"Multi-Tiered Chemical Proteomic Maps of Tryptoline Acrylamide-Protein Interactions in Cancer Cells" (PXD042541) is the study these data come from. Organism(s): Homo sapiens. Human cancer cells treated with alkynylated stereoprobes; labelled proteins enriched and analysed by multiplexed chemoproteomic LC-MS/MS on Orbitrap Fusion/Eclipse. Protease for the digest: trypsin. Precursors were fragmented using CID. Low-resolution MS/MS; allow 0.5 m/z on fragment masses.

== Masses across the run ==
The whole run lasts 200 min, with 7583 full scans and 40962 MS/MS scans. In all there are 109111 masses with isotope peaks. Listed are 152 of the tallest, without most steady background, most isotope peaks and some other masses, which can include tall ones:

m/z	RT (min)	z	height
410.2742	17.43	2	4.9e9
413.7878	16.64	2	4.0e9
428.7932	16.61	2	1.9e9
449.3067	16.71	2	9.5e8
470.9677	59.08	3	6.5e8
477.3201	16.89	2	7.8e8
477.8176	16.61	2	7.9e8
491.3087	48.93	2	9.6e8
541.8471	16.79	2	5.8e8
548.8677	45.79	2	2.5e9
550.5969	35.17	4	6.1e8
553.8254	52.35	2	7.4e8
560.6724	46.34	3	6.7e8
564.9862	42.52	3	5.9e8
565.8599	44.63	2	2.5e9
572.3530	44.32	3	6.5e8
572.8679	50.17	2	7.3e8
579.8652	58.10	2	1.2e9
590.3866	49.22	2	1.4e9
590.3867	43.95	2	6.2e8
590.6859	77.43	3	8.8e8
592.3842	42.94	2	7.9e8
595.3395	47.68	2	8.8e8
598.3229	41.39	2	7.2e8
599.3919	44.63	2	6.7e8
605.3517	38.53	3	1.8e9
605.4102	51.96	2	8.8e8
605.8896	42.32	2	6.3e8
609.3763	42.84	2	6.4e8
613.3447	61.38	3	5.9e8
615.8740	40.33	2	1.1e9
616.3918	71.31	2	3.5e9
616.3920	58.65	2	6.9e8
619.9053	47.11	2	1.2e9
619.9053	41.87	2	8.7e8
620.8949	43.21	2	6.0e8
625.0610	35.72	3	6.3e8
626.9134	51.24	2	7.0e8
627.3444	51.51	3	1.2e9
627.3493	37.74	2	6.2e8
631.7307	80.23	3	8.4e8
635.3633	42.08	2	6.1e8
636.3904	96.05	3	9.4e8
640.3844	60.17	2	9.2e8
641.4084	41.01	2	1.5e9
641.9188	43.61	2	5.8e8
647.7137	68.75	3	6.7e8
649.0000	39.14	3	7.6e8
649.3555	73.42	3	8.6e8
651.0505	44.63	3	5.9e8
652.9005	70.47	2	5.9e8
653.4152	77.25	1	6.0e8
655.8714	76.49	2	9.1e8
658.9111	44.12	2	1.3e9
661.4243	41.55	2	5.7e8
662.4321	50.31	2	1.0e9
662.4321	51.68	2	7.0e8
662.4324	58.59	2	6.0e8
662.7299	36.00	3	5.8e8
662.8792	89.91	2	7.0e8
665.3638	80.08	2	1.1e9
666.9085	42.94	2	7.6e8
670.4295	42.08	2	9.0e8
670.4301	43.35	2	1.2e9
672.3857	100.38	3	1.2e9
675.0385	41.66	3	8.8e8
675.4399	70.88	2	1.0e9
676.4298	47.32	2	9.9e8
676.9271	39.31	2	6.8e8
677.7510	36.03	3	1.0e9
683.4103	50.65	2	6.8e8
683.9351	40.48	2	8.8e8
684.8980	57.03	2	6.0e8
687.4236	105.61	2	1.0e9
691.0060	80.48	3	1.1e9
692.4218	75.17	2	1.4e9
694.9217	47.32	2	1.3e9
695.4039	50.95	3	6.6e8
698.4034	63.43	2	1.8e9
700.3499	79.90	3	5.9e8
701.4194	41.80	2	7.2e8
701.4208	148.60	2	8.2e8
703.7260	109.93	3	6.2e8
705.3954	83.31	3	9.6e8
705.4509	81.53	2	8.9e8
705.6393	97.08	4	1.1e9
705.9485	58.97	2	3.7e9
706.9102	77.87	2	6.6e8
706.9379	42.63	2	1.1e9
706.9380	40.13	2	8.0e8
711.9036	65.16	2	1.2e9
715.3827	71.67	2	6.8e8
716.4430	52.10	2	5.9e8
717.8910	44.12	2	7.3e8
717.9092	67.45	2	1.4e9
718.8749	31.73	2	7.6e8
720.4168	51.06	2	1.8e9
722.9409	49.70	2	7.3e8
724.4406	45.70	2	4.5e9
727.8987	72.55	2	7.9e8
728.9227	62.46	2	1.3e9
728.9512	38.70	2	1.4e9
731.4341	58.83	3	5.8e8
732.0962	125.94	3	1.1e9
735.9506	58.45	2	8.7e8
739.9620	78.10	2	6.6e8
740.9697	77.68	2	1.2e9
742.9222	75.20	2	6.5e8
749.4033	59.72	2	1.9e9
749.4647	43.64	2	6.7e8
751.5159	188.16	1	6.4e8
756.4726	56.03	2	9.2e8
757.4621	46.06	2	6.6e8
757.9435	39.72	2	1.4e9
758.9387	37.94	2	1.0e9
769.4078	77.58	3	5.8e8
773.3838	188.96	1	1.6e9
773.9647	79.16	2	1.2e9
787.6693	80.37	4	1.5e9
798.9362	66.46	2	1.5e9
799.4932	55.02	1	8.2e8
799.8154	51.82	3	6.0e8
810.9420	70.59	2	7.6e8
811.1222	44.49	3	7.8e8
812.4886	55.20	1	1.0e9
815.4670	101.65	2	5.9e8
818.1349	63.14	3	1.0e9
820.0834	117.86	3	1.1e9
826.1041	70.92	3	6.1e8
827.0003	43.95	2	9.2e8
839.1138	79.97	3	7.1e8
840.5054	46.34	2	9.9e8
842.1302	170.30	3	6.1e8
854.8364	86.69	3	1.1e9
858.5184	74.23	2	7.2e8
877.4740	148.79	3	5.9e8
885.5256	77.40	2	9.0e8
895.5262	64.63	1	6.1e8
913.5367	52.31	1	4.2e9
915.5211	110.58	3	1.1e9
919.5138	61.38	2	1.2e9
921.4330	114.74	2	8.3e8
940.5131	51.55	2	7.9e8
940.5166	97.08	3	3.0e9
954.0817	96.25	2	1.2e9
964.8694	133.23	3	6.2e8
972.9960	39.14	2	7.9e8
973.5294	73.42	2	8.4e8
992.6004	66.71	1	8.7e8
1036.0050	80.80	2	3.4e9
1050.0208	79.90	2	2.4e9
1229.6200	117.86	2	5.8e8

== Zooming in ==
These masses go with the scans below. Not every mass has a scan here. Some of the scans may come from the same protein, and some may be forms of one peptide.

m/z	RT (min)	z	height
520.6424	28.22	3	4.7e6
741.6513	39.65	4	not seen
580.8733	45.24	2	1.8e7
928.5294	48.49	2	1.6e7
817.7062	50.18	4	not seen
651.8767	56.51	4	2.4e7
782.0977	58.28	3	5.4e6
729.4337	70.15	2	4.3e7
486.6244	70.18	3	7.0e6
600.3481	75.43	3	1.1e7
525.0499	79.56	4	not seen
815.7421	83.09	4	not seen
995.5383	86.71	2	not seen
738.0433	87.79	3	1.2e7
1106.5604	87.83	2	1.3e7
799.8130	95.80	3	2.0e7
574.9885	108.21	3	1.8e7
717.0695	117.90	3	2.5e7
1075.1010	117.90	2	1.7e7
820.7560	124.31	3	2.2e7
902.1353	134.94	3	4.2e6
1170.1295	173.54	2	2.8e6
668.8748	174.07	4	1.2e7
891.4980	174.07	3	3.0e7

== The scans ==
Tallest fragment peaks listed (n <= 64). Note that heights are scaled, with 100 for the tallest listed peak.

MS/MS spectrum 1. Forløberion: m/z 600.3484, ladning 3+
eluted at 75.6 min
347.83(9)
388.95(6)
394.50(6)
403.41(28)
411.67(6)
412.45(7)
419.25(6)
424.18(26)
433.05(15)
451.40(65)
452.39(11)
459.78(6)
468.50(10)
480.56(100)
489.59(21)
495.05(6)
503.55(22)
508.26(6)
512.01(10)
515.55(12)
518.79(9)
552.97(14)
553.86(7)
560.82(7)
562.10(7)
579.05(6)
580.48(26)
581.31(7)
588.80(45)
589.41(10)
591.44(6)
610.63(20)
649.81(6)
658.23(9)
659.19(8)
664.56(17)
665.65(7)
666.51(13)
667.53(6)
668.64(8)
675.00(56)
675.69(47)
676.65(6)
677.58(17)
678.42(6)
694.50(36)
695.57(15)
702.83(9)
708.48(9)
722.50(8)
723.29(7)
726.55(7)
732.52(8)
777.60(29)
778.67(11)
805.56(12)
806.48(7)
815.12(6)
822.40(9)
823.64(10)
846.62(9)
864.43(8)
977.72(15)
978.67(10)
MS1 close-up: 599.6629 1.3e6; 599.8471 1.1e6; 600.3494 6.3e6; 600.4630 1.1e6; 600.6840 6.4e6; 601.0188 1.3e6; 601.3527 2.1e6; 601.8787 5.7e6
Top hit: (+304.21)-MEVISLQNEK(+304.21) - 99%
From: DNA repair protein RAD50 (RAD50, Q92878)
Marked peaks: {"347.83": "y3²⁺", "433.05": "b5²⁺", "451.40": "y1", "452.39": "y1 iso1", "468.50": "y5²⁺", "480.56": "b6-H2O²⁺", "489.59": "b6²⁺", "512.01": "y6²⁺", "580.48": "y2", "581.31": "y2 iso1", "610.63": "b8²⁺", "664.56": "b3", "665.65": "b3 iso1", "675.00": "b9²⁺", "694.50": "y3", "695.57": "y3 iso1", "777.60": "b4", "778.67": "b4 iso1", "805.56": "y4-NH3", "806.48": "y4-NH3 iso1", "846.62": "b5-H2O", "977.72": "b6", "978.67": "b6 iso1"}

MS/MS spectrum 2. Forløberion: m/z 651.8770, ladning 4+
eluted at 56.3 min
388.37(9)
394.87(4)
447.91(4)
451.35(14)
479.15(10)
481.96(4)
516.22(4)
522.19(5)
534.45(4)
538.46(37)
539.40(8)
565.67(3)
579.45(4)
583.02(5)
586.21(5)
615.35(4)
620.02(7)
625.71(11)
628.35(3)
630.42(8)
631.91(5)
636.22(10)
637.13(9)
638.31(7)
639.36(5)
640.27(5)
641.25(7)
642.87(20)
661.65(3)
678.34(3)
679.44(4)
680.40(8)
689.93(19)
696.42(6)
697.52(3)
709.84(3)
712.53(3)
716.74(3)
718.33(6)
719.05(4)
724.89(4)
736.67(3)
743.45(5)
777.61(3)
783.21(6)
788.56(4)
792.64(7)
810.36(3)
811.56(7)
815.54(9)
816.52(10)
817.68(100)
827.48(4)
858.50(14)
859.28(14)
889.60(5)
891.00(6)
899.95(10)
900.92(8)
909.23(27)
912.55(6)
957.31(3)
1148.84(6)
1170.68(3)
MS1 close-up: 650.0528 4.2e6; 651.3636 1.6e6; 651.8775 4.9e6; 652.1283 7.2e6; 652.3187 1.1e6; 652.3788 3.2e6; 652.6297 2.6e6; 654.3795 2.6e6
Top hit: (+304.21)-VEYSEEELK(+304.21)THISK(+304.21) - 99%
From: X-ray repair cross-complementing protein 6 (XRCC6, P12956)
Marked peaks: {"451.35": "y1", "479.15": "y7³⁺", "538.46": "y2", "539.40": "y2 iso1", "678.34": "b3-H2O", "689.93": "b12³⁺", "696.42": "b3", "697.52": "b3 iso1", "788.56": "y4", "858.50": "b9²⁺", "889.60": "y5", "899.95": "b10-H2O²⁺", "909.23": "b10²⁺", "912.55": "b5", "1170.68": "b7"}

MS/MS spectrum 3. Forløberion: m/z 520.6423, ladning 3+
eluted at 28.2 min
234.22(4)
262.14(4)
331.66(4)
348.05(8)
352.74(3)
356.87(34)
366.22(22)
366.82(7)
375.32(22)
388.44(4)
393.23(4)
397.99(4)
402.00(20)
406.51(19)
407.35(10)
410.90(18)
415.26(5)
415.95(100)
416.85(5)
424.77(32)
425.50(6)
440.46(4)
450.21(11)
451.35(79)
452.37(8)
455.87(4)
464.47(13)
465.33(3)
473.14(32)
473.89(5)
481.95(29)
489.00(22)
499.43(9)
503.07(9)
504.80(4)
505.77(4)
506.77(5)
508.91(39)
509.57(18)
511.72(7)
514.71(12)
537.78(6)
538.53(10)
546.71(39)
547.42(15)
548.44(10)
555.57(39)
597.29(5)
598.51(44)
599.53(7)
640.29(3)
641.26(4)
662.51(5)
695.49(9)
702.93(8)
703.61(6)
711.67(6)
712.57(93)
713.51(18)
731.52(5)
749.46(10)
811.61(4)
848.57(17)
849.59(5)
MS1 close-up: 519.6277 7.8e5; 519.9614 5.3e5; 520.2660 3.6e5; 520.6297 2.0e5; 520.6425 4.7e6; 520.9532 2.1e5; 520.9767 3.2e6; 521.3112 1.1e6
Top hit: DK(+304.21)NSVNFK(+304.21) - 99%
From: X-ray repair cross-complementing protein 6 (XRCC6, P12956)
Marked peaks: {"356.87": "y3²⁺", "375.32": "b4²⁺", "406.51": "y4²⁺", "415.95": "b5-H2O²⁺", "424.77": "b5²⁺", "450.21": "y5²⁺", "451.35": "y1", "452.37": "y1 iso1", "481.95": "b6²⁺", "506.77": "y6²⁺", "514.71": "precursor-H2O³⁺", "555.57": "b7²⁺", "598.51": "y2", "599.53": "y2 iso1", "662.51": "b3", "695.49": "y3-NH3", "712.57": "y3", "713.51": "y3 iso1", "731.52": "b4-H2O", "749.46": "b4", "811.61": "y4", "848.57": "b5", "849.59": "b5 iso1"}

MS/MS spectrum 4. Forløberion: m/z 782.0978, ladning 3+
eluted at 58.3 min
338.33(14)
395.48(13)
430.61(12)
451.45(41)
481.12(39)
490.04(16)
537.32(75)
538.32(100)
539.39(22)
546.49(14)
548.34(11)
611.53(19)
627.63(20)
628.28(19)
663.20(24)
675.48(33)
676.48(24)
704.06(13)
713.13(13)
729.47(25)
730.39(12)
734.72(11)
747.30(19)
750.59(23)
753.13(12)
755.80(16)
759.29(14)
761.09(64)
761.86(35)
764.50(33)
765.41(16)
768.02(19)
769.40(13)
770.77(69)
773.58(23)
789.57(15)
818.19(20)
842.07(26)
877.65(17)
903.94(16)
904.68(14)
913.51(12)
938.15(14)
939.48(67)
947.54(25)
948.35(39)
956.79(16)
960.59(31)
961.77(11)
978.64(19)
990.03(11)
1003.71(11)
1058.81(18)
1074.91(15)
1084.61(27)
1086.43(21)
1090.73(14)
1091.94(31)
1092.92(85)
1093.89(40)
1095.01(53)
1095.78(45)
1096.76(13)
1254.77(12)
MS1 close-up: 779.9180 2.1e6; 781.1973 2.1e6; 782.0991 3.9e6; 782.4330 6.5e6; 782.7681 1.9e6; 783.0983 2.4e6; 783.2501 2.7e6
Top hit: (+304.21)-ENDTITIYSTINHSK(+304.21) - 99%
From: SLAM family member 6 (SLAMF6, Q96DU3)
Marked peaks: {"338.33": "y3²⁺", "395.48": "y4²⁺", "451.45": "y1", "538.32": "y2", "539.39": "y2 iso1", "548.34": "b2", "627.63": "y8²⁺", "628.28": "b8²⁺", "675.48": "y3", "713.13": "b10-H2O²⁺", "734.72": "y10²⁺", "764.50": "b4", "765.41": "b4 iso1", "789.57": "y4", "877.65": "b5", "903.94": "b13²⁺", "960.59": "b6-H2O", "961.77": "b6-H2O iso1", "978.64": "b6", "1003.71": "y6", "1090.73": "y7", "1254.77": "b8"}

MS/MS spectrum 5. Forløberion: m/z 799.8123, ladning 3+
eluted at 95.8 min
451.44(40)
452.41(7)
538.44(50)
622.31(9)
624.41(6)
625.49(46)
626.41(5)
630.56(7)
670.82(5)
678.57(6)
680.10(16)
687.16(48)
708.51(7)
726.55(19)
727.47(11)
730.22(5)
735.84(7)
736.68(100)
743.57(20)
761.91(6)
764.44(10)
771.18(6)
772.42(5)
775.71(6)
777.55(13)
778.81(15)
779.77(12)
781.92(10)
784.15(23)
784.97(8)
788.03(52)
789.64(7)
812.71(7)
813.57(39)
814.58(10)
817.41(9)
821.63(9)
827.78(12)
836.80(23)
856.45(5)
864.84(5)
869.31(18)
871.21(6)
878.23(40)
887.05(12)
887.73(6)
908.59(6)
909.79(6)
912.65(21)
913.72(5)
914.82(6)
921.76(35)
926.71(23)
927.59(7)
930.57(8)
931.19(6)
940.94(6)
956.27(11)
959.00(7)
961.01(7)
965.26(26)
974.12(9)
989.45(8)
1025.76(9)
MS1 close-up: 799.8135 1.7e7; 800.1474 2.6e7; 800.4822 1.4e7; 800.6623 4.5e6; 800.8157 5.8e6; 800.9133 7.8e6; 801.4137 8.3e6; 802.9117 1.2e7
Top hit: IIVDELK(+304.21)QEVISTSSK(+304.21) - 99%
From: Small ribosomal subunit protein RACK1 (RACK1, P63244)
Marked peaks: {"451.44": "y1", "452.41": "y1 iso1", "538.44": "y2", "625.49": "y3", "626.41": "y3 iso1", "687.16": "b9²⁺", "708.51": "y4-H2O", "726.55": "y4", "727.47": "y4 iso1", "736.68": "b10²⁺", "784.15": "b11-H2O²⁺", "813.57": "y5", "814.58": "y5 iso1", "827.78": "b12-H2O²⁺", "836.80": "b12²⁺", "878.23": "b13-H2O²⁺", "887.05": "b13²⁺", "908.59": "y6-H2O", "914.82": "y11²⁺", "921.76": "b14-H2O²⁺", "926.71": "y6", "927.59": "y6 iso1", "930.57": "b14²⁺", "965.26": "b15-H2O²⁺", "974.12": "b15²⁺", "1025.76": "y7"}

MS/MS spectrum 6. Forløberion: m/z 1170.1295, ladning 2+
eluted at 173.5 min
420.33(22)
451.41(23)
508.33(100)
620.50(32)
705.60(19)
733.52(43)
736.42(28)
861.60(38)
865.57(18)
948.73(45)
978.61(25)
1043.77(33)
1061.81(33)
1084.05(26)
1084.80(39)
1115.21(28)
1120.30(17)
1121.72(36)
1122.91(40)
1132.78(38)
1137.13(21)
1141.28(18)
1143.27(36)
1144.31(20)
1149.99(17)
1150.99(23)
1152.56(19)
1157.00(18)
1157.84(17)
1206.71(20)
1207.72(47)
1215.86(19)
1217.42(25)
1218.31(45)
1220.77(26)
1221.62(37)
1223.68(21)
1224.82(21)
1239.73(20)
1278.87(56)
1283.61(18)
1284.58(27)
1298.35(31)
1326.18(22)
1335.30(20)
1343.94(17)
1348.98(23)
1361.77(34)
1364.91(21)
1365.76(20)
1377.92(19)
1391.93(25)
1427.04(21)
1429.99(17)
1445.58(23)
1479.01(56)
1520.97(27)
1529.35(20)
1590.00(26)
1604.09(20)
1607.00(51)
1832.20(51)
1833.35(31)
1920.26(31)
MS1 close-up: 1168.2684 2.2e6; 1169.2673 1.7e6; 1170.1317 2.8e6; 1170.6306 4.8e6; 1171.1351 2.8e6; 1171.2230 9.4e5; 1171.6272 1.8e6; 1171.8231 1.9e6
Top hit: (+304.21)-DSLIQSLATQLELDGFER - 99%
From: DNA repair protein RAD50 (RAD50, Q92878)
Marked peaks: {"420.33": "b1", "451.41": "y3", "508.33": "y4", "620.50": "b3", "705.60": "a4", "733.52": "b4", "736.42": "y6", "861.60": "b5", "865.57": "y7", "948.73": "b6", "978.61": "y8", "1043.77": "b7-H2O", "1061.81": "b7", "1132.78": "b8", "1207.72": "y10", "1215.86": "b9-H2O", "1278.87": "y11", "1343.94": "b10-H2O", "1361.77": "b10", "1391.93": "y12", "1479.01": "y13", "1590.00": "y14-NH3", "1604.09": "b12", "1607.00": "y14", "1832.20": "b14", "1833.35": "b14 iso1", "1920.26": "y17"}

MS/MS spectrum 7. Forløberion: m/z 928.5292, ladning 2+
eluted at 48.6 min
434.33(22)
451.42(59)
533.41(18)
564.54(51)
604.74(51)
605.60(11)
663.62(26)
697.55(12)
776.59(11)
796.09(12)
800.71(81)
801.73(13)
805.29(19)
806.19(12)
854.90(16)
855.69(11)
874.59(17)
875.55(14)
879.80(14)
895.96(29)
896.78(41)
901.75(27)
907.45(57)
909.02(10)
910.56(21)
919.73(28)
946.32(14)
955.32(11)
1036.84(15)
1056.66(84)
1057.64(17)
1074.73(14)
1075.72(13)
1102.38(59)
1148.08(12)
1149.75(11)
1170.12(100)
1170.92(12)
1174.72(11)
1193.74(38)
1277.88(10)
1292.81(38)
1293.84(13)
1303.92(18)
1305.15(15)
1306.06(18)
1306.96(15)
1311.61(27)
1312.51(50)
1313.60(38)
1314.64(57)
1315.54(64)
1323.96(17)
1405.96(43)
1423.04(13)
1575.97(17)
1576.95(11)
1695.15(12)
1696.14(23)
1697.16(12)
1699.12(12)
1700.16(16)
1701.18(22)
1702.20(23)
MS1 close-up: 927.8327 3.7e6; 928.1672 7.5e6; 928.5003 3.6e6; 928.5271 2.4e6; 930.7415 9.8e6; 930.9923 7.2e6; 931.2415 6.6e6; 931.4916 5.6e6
Top hit: (+304.21)-EVSSSFDHVIK(+304.21) - 99%
From: Mitochondrial carrier homolog 2 (MTCH2, Q9Y6C9)
Marked peaks: {"434.33": "b1", "451.42": "y1", "533.41": "b2", "564.54": "y2", "663.62": "y3", "776.59": "b5-H2O", "800.71": "y4", "801.73": "y4 iso1", "919.73": "precursor-H2O²⁺", "1056.66": "b7", "1057.64": "b7 iso1", "1149.75": "y7", "1193.74": "b8", "1292.81": "b9", "1293.84": "b9 iso1", "1323.96": "y9", "1405.96": "b10", "1423.04": "y10"}

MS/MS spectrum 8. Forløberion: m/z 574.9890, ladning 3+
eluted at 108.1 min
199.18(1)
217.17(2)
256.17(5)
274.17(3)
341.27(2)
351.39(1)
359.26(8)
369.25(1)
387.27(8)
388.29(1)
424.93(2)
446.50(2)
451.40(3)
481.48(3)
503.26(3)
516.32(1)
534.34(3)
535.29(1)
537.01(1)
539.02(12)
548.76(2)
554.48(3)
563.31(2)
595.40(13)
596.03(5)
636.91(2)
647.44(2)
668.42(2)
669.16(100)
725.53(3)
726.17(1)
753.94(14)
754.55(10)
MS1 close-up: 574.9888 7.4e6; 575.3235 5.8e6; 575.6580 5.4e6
Top hit: DTGIFLDLM(+15.99)HLK(+304.21) - 85%; or DTGIFLDLMH(+15.99)LK(+304.21) - 15%
The doubt is over which residue is modified.
From: X-ray repair cross-complementing protein 6 (XRCC6, P12956)
Marked peaks (best match): {"256.17": "b3-H2O", "274.17": "b3", "359.26": "a4", "387.27": "b4", "388.29": "b4 iso1", "451.40": "y1", "481.48": "y5²⁺", "534.34": "b5", "535.29": "b5 iso1", "539.02": "y6²⁺", "595.40": "y7²⁺", "647.44": "b6", "669.16": "y8²⁺", "725.53": "y9²⁺", "753.94": "y10²⁺"}

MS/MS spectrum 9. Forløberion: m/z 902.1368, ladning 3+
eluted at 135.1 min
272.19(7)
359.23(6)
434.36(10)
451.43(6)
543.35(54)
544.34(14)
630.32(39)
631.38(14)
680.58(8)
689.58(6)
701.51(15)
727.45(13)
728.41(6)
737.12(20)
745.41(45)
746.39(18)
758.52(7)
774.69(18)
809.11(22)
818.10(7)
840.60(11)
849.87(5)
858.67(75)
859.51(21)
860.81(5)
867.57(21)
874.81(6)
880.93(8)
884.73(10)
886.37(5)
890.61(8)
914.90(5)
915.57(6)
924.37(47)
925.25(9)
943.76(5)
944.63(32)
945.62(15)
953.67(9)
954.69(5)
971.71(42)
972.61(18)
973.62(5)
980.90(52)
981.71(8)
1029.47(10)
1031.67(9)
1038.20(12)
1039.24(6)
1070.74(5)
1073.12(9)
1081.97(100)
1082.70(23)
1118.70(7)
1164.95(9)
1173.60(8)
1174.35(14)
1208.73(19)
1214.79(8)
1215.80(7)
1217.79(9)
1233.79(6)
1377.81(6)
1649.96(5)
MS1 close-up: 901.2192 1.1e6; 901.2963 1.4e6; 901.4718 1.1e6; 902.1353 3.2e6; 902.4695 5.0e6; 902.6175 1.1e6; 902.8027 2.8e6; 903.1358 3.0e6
Top hit: (+304.21)-EGPLGWSSDGSLGSVLLDSPSSPR - 99%
From: LIM domain-containing protein 1 (LIMD1, Q9UGP4)
Marked peaks: {"359.23": "y3", "434.36": "b1", "543.35": "y5", "544.34": "y5 iso1", "630.32": "y6", "631.38": "y6 iso1", "701.51": "b4", "727.45": "y7-H2O or y15-H2O²⁺", "745.41": "y7", "746.39": "y7 iso1", "758.52": "b5", "774.69": "b13²⁺", "809.11": "b14-H2O²⁺", "818.10": "b14²⁺", "840.60": "y8-H2O", "858.67": "b15-H2O²⁺ or y8", "867.57": "b15²⁺", "880.93": "y18²⁺", "924.37": "b16²⁺", "944.63": "b6", "945.62": "b6 iso1", "953.67": "y9-H2O", "954.69": "y9-H2O iso1", "971.71": "y9 or b17-H2O²⁺", "980.90": "b17²⁺", "1031.67": "b7", "1038.20": "b18²⁺", "1070.74": "y10", "1081.97": "b19²⁺", "1118.70": "b8", "1164.95": "b21-H2O²⁺", "1173.60": "b21²⁺", "1214.79": "y12", "1215.80": "y12 iso1", "1233.79": "b9", "1377.81": "b11"}

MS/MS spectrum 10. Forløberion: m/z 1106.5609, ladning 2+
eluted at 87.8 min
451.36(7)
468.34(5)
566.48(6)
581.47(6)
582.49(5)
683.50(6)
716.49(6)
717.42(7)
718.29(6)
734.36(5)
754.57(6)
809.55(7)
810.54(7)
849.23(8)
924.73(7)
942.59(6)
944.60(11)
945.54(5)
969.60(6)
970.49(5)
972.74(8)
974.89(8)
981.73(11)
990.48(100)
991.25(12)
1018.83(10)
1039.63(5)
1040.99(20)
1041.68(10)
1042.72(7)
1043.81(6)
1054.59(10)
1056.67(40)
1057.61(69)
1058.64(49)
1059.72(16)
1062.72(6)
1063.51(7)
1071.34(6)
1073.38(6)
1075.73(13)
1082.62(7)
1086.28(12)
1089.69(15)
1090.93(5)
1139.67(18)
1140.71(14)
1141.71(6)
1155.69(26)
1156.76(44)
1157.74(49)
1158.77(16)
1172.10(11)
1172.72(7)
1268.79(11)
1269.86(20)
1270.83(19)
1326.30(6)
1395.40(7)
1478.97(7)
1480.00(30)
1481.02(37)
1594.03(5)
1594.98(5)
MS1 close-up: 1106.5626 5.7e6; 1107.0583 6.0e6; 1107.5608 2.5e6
Top hit: FSPNSSNPIIVSC(+57.02)GWDK(+304.21) - 99%
From: Small ribosomal subunit protein RACK1 (RACK1, P63244)
Marked peaks: {"451.36": "y1", "566.48": "y2", "716.49": "b7-H2O", "717.42": "b7-NH3", "734.36": "b7", "809.55": "y4", "944.60": "b9", "945.54": "b9 iso1", "969.60": "y5", "1056.67": "y6", "1057.61": "b10", "1058.64": "b10 iso1", "1139.67": "b11-NH3", "1140.71": "b11-NH3 iso1", "1155.69": "y7", "1156.76": "b11", "1268.79": "y8", "1478.97": "y10"}

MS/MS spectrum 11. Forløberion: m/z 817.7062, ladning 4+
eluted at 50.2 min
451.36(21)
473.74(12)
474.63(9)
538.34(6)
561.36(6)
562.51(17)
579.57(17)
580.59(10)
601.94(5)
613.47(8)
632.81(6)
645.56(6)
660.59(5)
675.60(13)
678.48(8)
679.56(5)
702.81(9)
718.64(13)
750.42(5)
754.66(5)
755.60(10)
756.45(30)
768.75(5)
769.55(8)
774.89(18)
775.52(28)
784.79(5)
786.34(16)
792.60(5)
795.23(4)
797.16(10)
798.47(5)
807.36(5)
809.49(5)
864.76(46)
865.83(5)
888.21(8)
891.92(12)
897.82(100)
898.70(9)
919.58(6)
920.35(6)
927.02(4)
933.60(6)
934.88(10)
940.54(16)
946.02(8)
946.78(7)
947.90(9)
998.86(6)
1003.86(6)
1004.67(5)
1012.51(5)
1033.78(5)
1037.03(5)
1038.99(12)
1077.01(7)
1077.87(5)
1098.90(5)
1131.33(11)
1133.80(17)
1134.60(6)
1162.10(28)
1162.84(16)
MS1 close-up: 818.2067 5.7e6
Top hit: (+304.21)-VLQHYQESDK(+304.21)GEELGPGNVQK(+304.21) - 99%
From: Mitochondrial carrier homolog 2 (MTCH2, Q9Y6C9)
Marked peaks: {"451.36": "y1", "473.74": "y6²⁺ or b5²⁺", "561.36": "y2-H2O", "579.57": "y2", "678.48": "y3", "702.81": "b9²⁺", "775.52": "y4-NH3 or y16³⁺", "792.60": "y4", "947.90": "b11²⁺", "1033.78": "y14²⁺", "1162.10": "y16²⁺ or b15²⁺"}

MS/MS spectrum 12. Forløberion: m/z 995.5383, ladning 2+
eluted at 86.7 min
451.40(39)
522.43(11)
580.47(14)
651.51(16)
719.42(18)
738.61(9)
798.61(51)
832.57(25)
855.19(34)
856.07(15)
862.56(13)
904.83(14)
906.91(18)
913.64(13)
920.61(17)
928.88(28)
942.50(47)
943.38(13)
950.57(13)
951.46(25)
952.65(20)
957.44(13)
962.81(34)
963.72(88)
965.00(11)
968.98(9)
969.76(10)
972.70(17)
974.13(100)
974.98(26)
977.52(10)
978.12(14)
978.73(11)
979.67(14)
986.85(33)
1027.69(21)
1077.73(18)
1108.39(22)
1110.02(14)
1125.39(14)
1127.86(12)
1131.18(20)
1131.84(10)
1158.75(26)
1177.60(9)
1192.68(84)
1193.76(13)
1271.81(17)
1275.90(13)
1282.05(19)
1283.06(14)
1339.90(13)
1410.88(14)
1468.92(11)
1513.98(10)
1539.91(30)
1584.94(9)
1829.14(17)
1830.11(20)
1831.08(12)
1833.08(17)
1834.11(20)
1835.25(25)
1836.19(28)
Top hit: (+304.21)-TANQLMNDFAEK(+304.21) - 99%
From: DNA repair protein RAD50 (RAD50, Q92878)
Marked peaks: {"451.40": "y1", "580.47": "y2", "651.51": "y3", "719.42": "b4", "798.61": "y4", "832.57": "b5", "913.64": "y5", "963.72": "b6", "986.85": "precursor-H2O²⁺", "1027.69": "y6", "1077.73": "b7", "1158.75": "y7", "1192.68": "b8", "1193.76": "b8 iso1", "1271.81": "y8", "1339.90": "b9", "1410.88": "b10", "1513.98": "y10", "1539.91": "b11", "1584.94": "y11"}

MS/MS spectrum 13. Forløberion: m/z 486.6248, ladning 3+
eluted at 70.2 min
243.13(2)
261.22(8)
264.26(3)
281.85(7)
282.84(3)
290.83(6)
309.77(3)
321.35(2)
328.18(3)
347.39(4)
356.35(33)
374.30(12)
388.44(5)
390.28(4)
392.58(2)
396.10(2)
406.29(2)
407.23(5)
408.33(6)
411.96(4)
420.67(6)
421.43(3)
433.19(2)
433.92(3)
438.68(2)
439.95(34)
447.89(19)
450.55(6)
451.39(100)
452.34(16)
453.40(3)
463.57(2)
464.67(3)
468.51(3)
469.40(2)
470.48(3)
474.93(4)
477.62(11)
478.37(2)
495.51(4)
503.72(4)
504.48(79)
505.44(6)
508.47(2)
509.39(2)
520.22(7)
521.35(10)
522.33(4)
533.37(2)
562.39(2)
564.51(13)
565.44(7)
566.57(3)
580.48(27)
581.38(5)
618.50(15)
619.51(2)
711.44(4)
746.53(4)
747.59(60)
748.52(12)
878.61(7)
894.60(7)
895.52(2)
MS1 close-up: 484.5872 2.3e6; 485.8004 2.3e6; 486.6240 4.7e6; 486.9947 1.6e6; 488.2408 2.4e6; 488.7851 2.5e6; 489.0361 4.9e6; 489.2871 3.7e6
Top hit: (+304.21)-SLLEMEK(+304.21) - 99%
From: Protein phosphatase 1 regulatory subunit 12A (PPP1R12A, O14974)
Marked peaks: {"356.35": "y3²⁺", "374.30": "b4²⁺", "439.95": "b5²⁺", "451.39": "y1", "452.34": "y1 iso1", "477.62": "y5²⁺", "504.48": "b6²⁺", "580.48": "y2", "581.38": "y2 iso1", "618.50": "b3", "619.51": "b3 iso1", "711.44": "y3", "747.59": "b4", "748.52": "b4 iso1", "878.61": "b5"}

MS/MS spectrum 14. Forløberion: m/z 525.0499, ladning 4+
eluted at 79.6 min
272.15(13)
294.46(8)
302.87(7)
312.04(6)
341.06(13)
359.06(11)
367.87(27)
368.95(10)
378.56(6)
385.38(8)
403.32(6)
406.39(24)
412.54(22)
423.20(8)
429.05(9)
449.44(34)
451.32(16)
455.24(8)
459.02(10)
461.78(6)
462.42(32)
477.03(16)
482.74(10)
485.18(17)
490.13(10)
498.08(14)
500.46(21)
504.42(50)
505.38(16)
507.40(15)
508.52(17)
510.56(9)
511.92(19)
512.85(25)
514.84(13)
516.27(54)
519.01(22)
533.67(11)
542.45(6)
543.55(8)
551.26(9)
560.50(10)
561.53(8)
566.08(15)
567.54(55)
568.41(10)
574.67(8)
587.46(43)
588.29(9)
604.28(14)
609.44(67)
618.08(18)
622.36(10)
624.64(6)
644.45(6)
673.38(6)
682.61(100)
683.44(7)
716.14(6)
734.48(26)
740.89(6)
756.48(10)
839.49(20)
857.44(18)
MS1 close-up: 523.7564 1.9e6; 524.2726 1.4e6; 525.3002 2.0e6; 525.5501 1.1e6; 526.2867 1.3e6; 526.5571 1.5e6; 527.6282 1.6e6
Top hit: (+304.21)-HASPILPITEFSDIPR - 99%
From: Lamina-associated polypeptide 2, isoforms beta/gamma (TMPO, P42167)
Marked peaks: {"272.15": "y2", "294.46": "y5²⁺", "385.38": "y3", "462.42": "b6²⁺", "482.74": "y8²⁺", "500.46": "y4", "567.54": "b8²⁺", "587.46": "y5", "588.29": "y5 iso1", "618.08": "b9²⁺", "644.45": "y11²⁺", "682.61": "b10²⁺", "734.48": "y6"}

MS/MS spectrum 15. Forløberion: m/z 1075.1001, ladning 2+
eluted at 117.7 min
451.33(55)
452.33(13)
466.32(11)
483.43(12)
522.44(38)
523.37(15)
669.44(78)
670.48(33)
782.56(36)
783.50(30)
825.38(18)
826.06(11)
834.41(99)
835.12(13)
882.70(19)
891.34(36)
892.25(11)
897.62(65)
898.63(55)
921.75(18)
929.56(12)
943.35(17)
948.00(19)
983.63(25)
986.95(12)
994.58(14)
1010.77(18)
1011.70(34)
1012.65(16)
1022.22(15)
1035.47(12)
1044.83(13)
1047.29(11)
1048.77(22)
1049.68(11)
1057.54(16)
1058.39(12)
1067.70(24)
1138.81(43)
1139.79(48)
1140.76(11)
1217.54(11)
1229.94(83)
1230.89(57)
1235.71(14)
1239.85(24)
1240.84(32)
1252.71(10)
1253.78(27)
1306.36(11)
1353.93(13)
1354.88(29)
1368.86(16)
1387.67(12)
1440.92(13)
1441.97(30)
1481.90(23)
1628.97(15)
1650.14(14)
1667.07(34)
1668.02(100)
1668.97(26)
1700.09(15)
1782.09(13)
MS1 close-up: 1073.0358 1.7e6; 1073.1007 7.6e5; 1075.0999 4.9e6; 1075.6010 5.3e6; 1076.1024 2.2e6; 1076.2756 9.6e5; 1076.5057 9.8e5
Top hit: LAALNPESNTAGLDIFAK(+304.21) - 99%
From: Chloride intracellular channel protein 1 (CLIC1, O00299)
Marked peaks: {"451.33": "y1", "452.33": "y1 iso1", "466.32": "b5-NH3", "483.43": "b5", "522.44": "y2", "523.37": "y2 iso1", "669.44": "y3", "670.48": "y3 iso1", "782.56": "y4", "834.41": "y13²⁺", "891.34": "y14²⁺", "897.62": "y5", "994.58": "b10-NH3", "1010.77": "y6", "1011.70": "b10", "1012.65": "b10 iso1", "1067.70": "y7", "1138.81": "y8", "1139.79": "b12", "1140.76": "b12 iso1", "1235.71": "b13-NH3", "1239.85": "y9", "1252.71": "b13", "1353.93": "y10", "1440.92": "y11", "1667.07": "y13"}

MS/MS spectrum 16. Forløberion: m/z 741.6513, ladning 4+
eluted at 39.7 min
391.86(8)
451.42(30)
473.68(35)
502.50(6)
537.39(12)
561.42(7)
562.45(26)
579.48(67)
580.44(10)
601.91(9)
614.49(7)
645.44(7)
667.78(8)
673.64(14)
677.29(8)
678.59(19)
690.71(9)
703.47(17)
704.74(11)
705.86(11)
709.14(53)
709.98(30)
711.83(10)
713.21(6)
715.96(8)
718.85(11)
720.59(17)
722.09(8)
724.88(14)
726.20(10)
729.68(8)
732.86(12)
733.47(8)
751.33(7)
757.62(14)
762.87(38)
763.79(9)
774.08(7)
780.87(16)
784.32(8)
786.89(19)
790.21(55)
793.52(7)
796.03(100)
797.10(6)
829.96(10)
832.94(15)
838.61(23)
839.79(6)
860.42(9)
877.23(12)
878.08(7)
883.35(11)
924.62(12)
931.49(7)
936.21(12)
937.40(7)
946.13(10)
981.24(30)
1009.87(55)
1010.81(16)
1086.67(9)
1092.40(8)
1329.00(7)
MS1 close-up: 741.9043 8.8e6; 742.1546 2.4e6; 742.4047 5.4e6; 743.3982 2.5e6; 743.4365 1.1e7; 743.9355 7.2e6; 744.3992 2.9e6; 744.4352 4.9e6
Compared with scan 11, the neutral mass is about 304.22 Da lighter. Shared peaks include scan 11's y1, y2 and y3.
Top hit: VLQHYQESDK(+304.21)GEELGPGNVQK(+304.21) - 99%
From: Mitochondrial carrier homolog 2 (MTCH2, Q9Y6C9)
Marked peaks: {"451.42": "y1", "502.50": "y7²⁺", "561.42": "y2-H2O", "562.45": "y2-NH3", "579.48": "y2", "580.44": "y2 iso1", "673.64": "b15³⁺", "678.59": "y3", "724.88": "b17³⁺", "732.86": "y15³⁺", "751.33": "b6-H2O", "762.87": "b18³⁺", "838.61": "b20³⁺", "860.42": "b12²⁺", "924.62": "b13²⁺", "981.24": "b14²⁺", "1009.87": "b15²⁺", "1086.67": "b17²⁺"}

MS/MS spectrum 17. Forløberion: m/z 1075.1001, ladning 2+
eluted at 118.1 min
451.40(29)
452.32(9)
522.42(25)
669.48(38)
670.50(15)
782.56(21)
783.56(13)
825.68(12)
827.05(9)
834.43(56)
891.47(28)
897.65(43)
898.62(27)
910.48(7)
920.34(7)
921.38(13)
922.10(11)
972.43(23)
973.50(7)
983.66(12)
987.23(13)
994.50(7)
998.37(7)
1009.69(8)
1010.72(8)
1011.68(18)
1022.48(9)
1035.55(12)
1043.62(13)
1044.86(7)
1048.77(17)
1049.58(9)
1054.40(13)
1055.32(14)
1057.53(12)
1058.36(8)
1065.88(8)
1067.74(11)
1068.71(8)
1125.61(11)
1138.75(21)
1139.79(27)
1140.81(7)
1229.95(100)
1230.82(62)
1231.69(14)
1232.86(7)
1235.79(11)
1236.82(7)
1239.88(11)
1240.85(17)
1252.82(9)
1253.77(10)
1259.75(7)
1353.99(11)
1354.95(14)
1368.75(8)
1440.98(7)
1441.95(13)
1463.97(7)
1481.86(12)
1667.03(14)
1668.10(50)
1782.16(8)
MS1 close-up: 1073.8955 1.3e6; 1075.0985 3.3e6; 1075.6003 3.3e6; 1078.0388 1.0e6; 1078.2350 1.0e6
Same precursor as scan 15 and at about the same time. Shared peaks include that scan's y6, y7, y8, y9, y10, y11, y13 and y13²⁺.
Top hit: LAALNPESNTAGLDIFAK(+304.21) - 99%
From: Chloride intracellular channel protein 1 (CLIC1, O00299)
Marked peaks: {"451.40": "y1", "452.32": "y1 iso1", "522.42": "y2", "669.48": "y3", "670.50": "y3 iso1", "782.56": "y4", "783.56": "y4 iso1", "834.43": "y13²⁺", "897.65": "y5", "898.62": "y5 iso1", "910.48": "b9", "994.50": "b10-NH3", "1009.69": "y17-H2O²⁺", "1010.72": "y6", "1011.68": "b10", "1067.74": "y7", "1068.71": "y7 iso1", "1138.75": "y8", "1139.79": "b12", "1140.81": "b12 iso1", "1235.79": "b13-NH3", "1236.82": "b13-NH3 iso1", "1239.88": "y9", "1252.82": "b13", "1353.99": "y10", "1440.98": "y11", "1463.97": "b15-NH3", "1667.03": "y13"}

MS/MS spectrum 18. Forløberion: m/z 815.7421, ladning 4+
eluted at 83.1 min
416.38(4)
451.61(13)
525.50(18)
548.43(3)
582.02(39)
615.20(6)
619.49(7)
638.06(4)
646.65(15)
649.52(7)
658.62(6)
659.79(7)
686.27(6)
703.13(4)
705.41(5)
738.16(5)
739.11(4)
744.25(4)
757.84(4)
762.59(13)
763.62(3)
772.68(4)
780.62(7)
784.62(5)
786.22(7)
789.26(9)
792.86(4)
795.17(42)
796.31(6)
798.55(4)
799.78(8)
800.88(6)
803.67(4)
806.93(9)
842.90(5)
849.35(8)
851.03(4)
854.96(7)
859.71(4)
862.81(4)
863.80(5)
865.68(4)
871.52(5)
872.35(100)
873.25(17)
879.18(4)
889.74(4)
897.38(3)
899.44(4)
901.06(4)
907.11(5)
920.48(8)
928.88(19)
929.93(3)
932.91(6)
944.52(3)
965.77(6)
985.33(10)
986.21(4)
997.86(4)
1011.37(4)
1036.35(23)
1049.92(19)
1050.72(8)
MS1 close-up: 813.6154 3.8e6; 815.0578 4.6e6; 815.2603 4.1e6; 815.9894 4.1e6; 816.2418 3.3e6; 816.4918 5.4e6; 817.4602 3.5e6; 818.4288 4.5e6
Top hit: (+304.21)-ESQISAEIELLPTNDK(+304.21)K(+304.21)K(+304.21) - 99%
From: AP-2 complex subunit mu (AP2M1, Q96CW1)
Marked peaks: {"451.61": "y1", "525.50": "b7²⁺", "582.02": "b8²⁺", "646.65": "b9²⁺", "649.52": "b3", "762.59": "b4", "763.62": "b4 iso1", "872.35": "y7²⁺", "928.88": "y8²⁺", "985.33": "y9²⁺", "1049.92": "y10²⁺"}

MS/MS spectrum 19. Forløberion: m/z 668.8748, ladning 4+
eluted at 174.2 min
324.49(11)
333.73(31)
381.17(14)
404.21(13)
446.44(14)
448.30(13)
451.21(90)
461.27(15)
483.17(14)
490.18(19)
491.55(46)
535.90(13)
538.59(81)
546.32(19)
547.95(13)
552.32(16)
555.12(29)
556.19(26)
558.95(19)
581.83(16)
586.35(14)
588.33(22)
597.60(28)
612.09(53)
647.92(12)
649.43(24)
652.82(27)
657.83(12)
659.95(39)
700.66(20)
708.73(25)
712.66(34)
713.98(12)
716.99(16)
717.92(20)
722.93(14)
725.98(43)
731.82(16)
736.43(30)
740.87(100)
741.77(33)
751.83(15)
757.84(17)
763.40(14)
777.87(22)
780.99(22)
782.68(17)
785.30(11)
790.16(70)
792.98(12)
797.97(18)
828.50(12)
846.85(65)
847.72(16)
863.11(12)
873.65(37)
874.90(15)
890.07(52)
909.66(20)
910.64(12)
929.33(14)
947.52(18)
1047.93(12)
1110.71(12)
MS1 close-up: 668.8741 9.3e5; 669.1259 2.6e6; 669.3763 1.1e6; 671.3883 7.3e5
Top hit: (+304.21)-VFQTEAELQEVISDLQSK(+304.21) - 99%
From: DNA repair protein RAD50 (RAD50, Q92878)
Marked peaks: {"333.73": "y3²⁺", "404.21": "b1", "451.21": "y1", "491.55": "y6²⁺", "538.59": "y2", "547.95": "y7²⁺", "597.60": "y8²⁺", "649.43": "y3-NH3", "725.98": "y10²⁺", "740.87": "b10²⁺", "763.40": "b4-NH3", "782.68": "y11²⁺", "790.16": "b11²⁺", "846.85": "y12²⁺ or b12²⁺", "890.07": "b13²⁺", "909.66": "b5", "910.64": "b5 iso1"}

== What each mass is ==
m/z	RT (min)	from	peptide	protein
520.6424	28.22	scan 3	DK(+304.21)NSVNFK(+304.21)	XRCC6
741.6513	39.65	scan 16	VLQHYQESDK(+304.21)GEELGPGNVQK(+304.21)	MTCH2
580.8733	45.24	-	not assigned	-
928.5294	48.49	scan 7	(+304.21)-EVSSSFDHVIK(+304.21)	MTCH2
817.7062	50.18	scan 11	(+304.21)-VLQHYQESDK(+304.21)GEELGPGNVQK(+304.21)	MTCH2
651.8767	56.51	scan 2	(+304.21)-VEYSEEELK(+304.21)THISK(+304.21)	XRCC6
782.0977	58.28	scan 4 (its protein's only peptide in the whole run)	(+304.21)-ENDTITIYSTINHSK(+304.21)	SLAMF6 (rests on one peptide)
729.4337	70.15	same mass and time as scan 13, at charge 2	(+304.21)-SLLEMEK(+304.21)	PPP1R12A
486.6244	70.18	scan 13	(+304.21)-SLLEMEK(+304.21)	PPP1R12A
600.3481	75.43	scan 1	(+304.21)-MEVISLQNEK(+304.21)	RAD50
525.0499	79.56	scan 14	(+304.21)-HASPILPITEFSDIPR	TMPO
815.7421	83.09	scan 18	(+304.21)-ESQISAEIELLPTNDK(+304.21)K(+304.21)K(+304.21)	AP2M1
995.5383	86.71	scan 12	(+304.21)-TANQLMNDFAEK(+304.21)	RAD50
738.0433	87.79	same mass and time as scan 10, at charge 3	FSPNSSNPIIVSC(+57.02)GWDK(+304.21)	RACK1
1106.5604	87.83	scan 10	FSPNSSNPIIVSC(+57.02)GWDK(+304.21)	RACK1
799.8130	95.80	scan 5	IIVDELK(+304.21)QEVISTSSK(+304.21)	RACK1
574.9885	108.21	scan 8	DTGIFLDLM(+15.99)HLK(+304.21) (site uncertain)	XRCC6
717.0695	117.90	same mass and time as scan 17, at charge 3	LAALNPESNTAGLDIFAK(+304.21)	CLIC1
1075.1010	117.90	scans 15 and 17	LAALNPESNTAGLDIFAK(+304.21)	CLIC1
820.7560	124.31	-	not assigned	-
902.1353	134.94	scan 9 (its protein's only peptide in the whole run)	(+304.21)-EGPLGWSSDGSLGSVLLDSPSSPR	LIMD1 (rests on one peptide)
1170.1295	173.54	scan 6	(+304.21)-DSLIQSLATQLELDGFER	RAD50
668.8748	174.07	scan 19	(+304.21)-VFQTEAELQEVISDLQSK(+304.21)	RAD50
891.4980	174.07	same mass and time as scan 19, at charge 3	(+304.21)-VFQTEAELQEVISDLQSK(+304.21)	RAD50

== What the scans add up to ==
- Scans 1, 6, 12 and 19: 4 peptides of DNA repair protein RAD50 (RAD50, Q92878). These scans cover residues 368-385, 410-421, 502-511 and 687-704 of its 1312 residues.
- Scans 2, 3 and 8: 3 peptides of X-ray repair cross-complementing protein 6 (XRCC6, P12956). These scans cover residues 93-100, 195-206 and 557-570 of its 609 residues.
- Scans 5 and 10: 2 peptides of Small ribosomal subunit protein RACK1 (RACK1, P63244). These scans cover residues 156-172 and 265-280 of its 317 residues.
- Scans 7, 11 and 16: 2 peptides of Mitochondrial carrier homolog 2 (MTCH2, Q9Y6C9). These scans cover residues 91-122 of its 303 residues.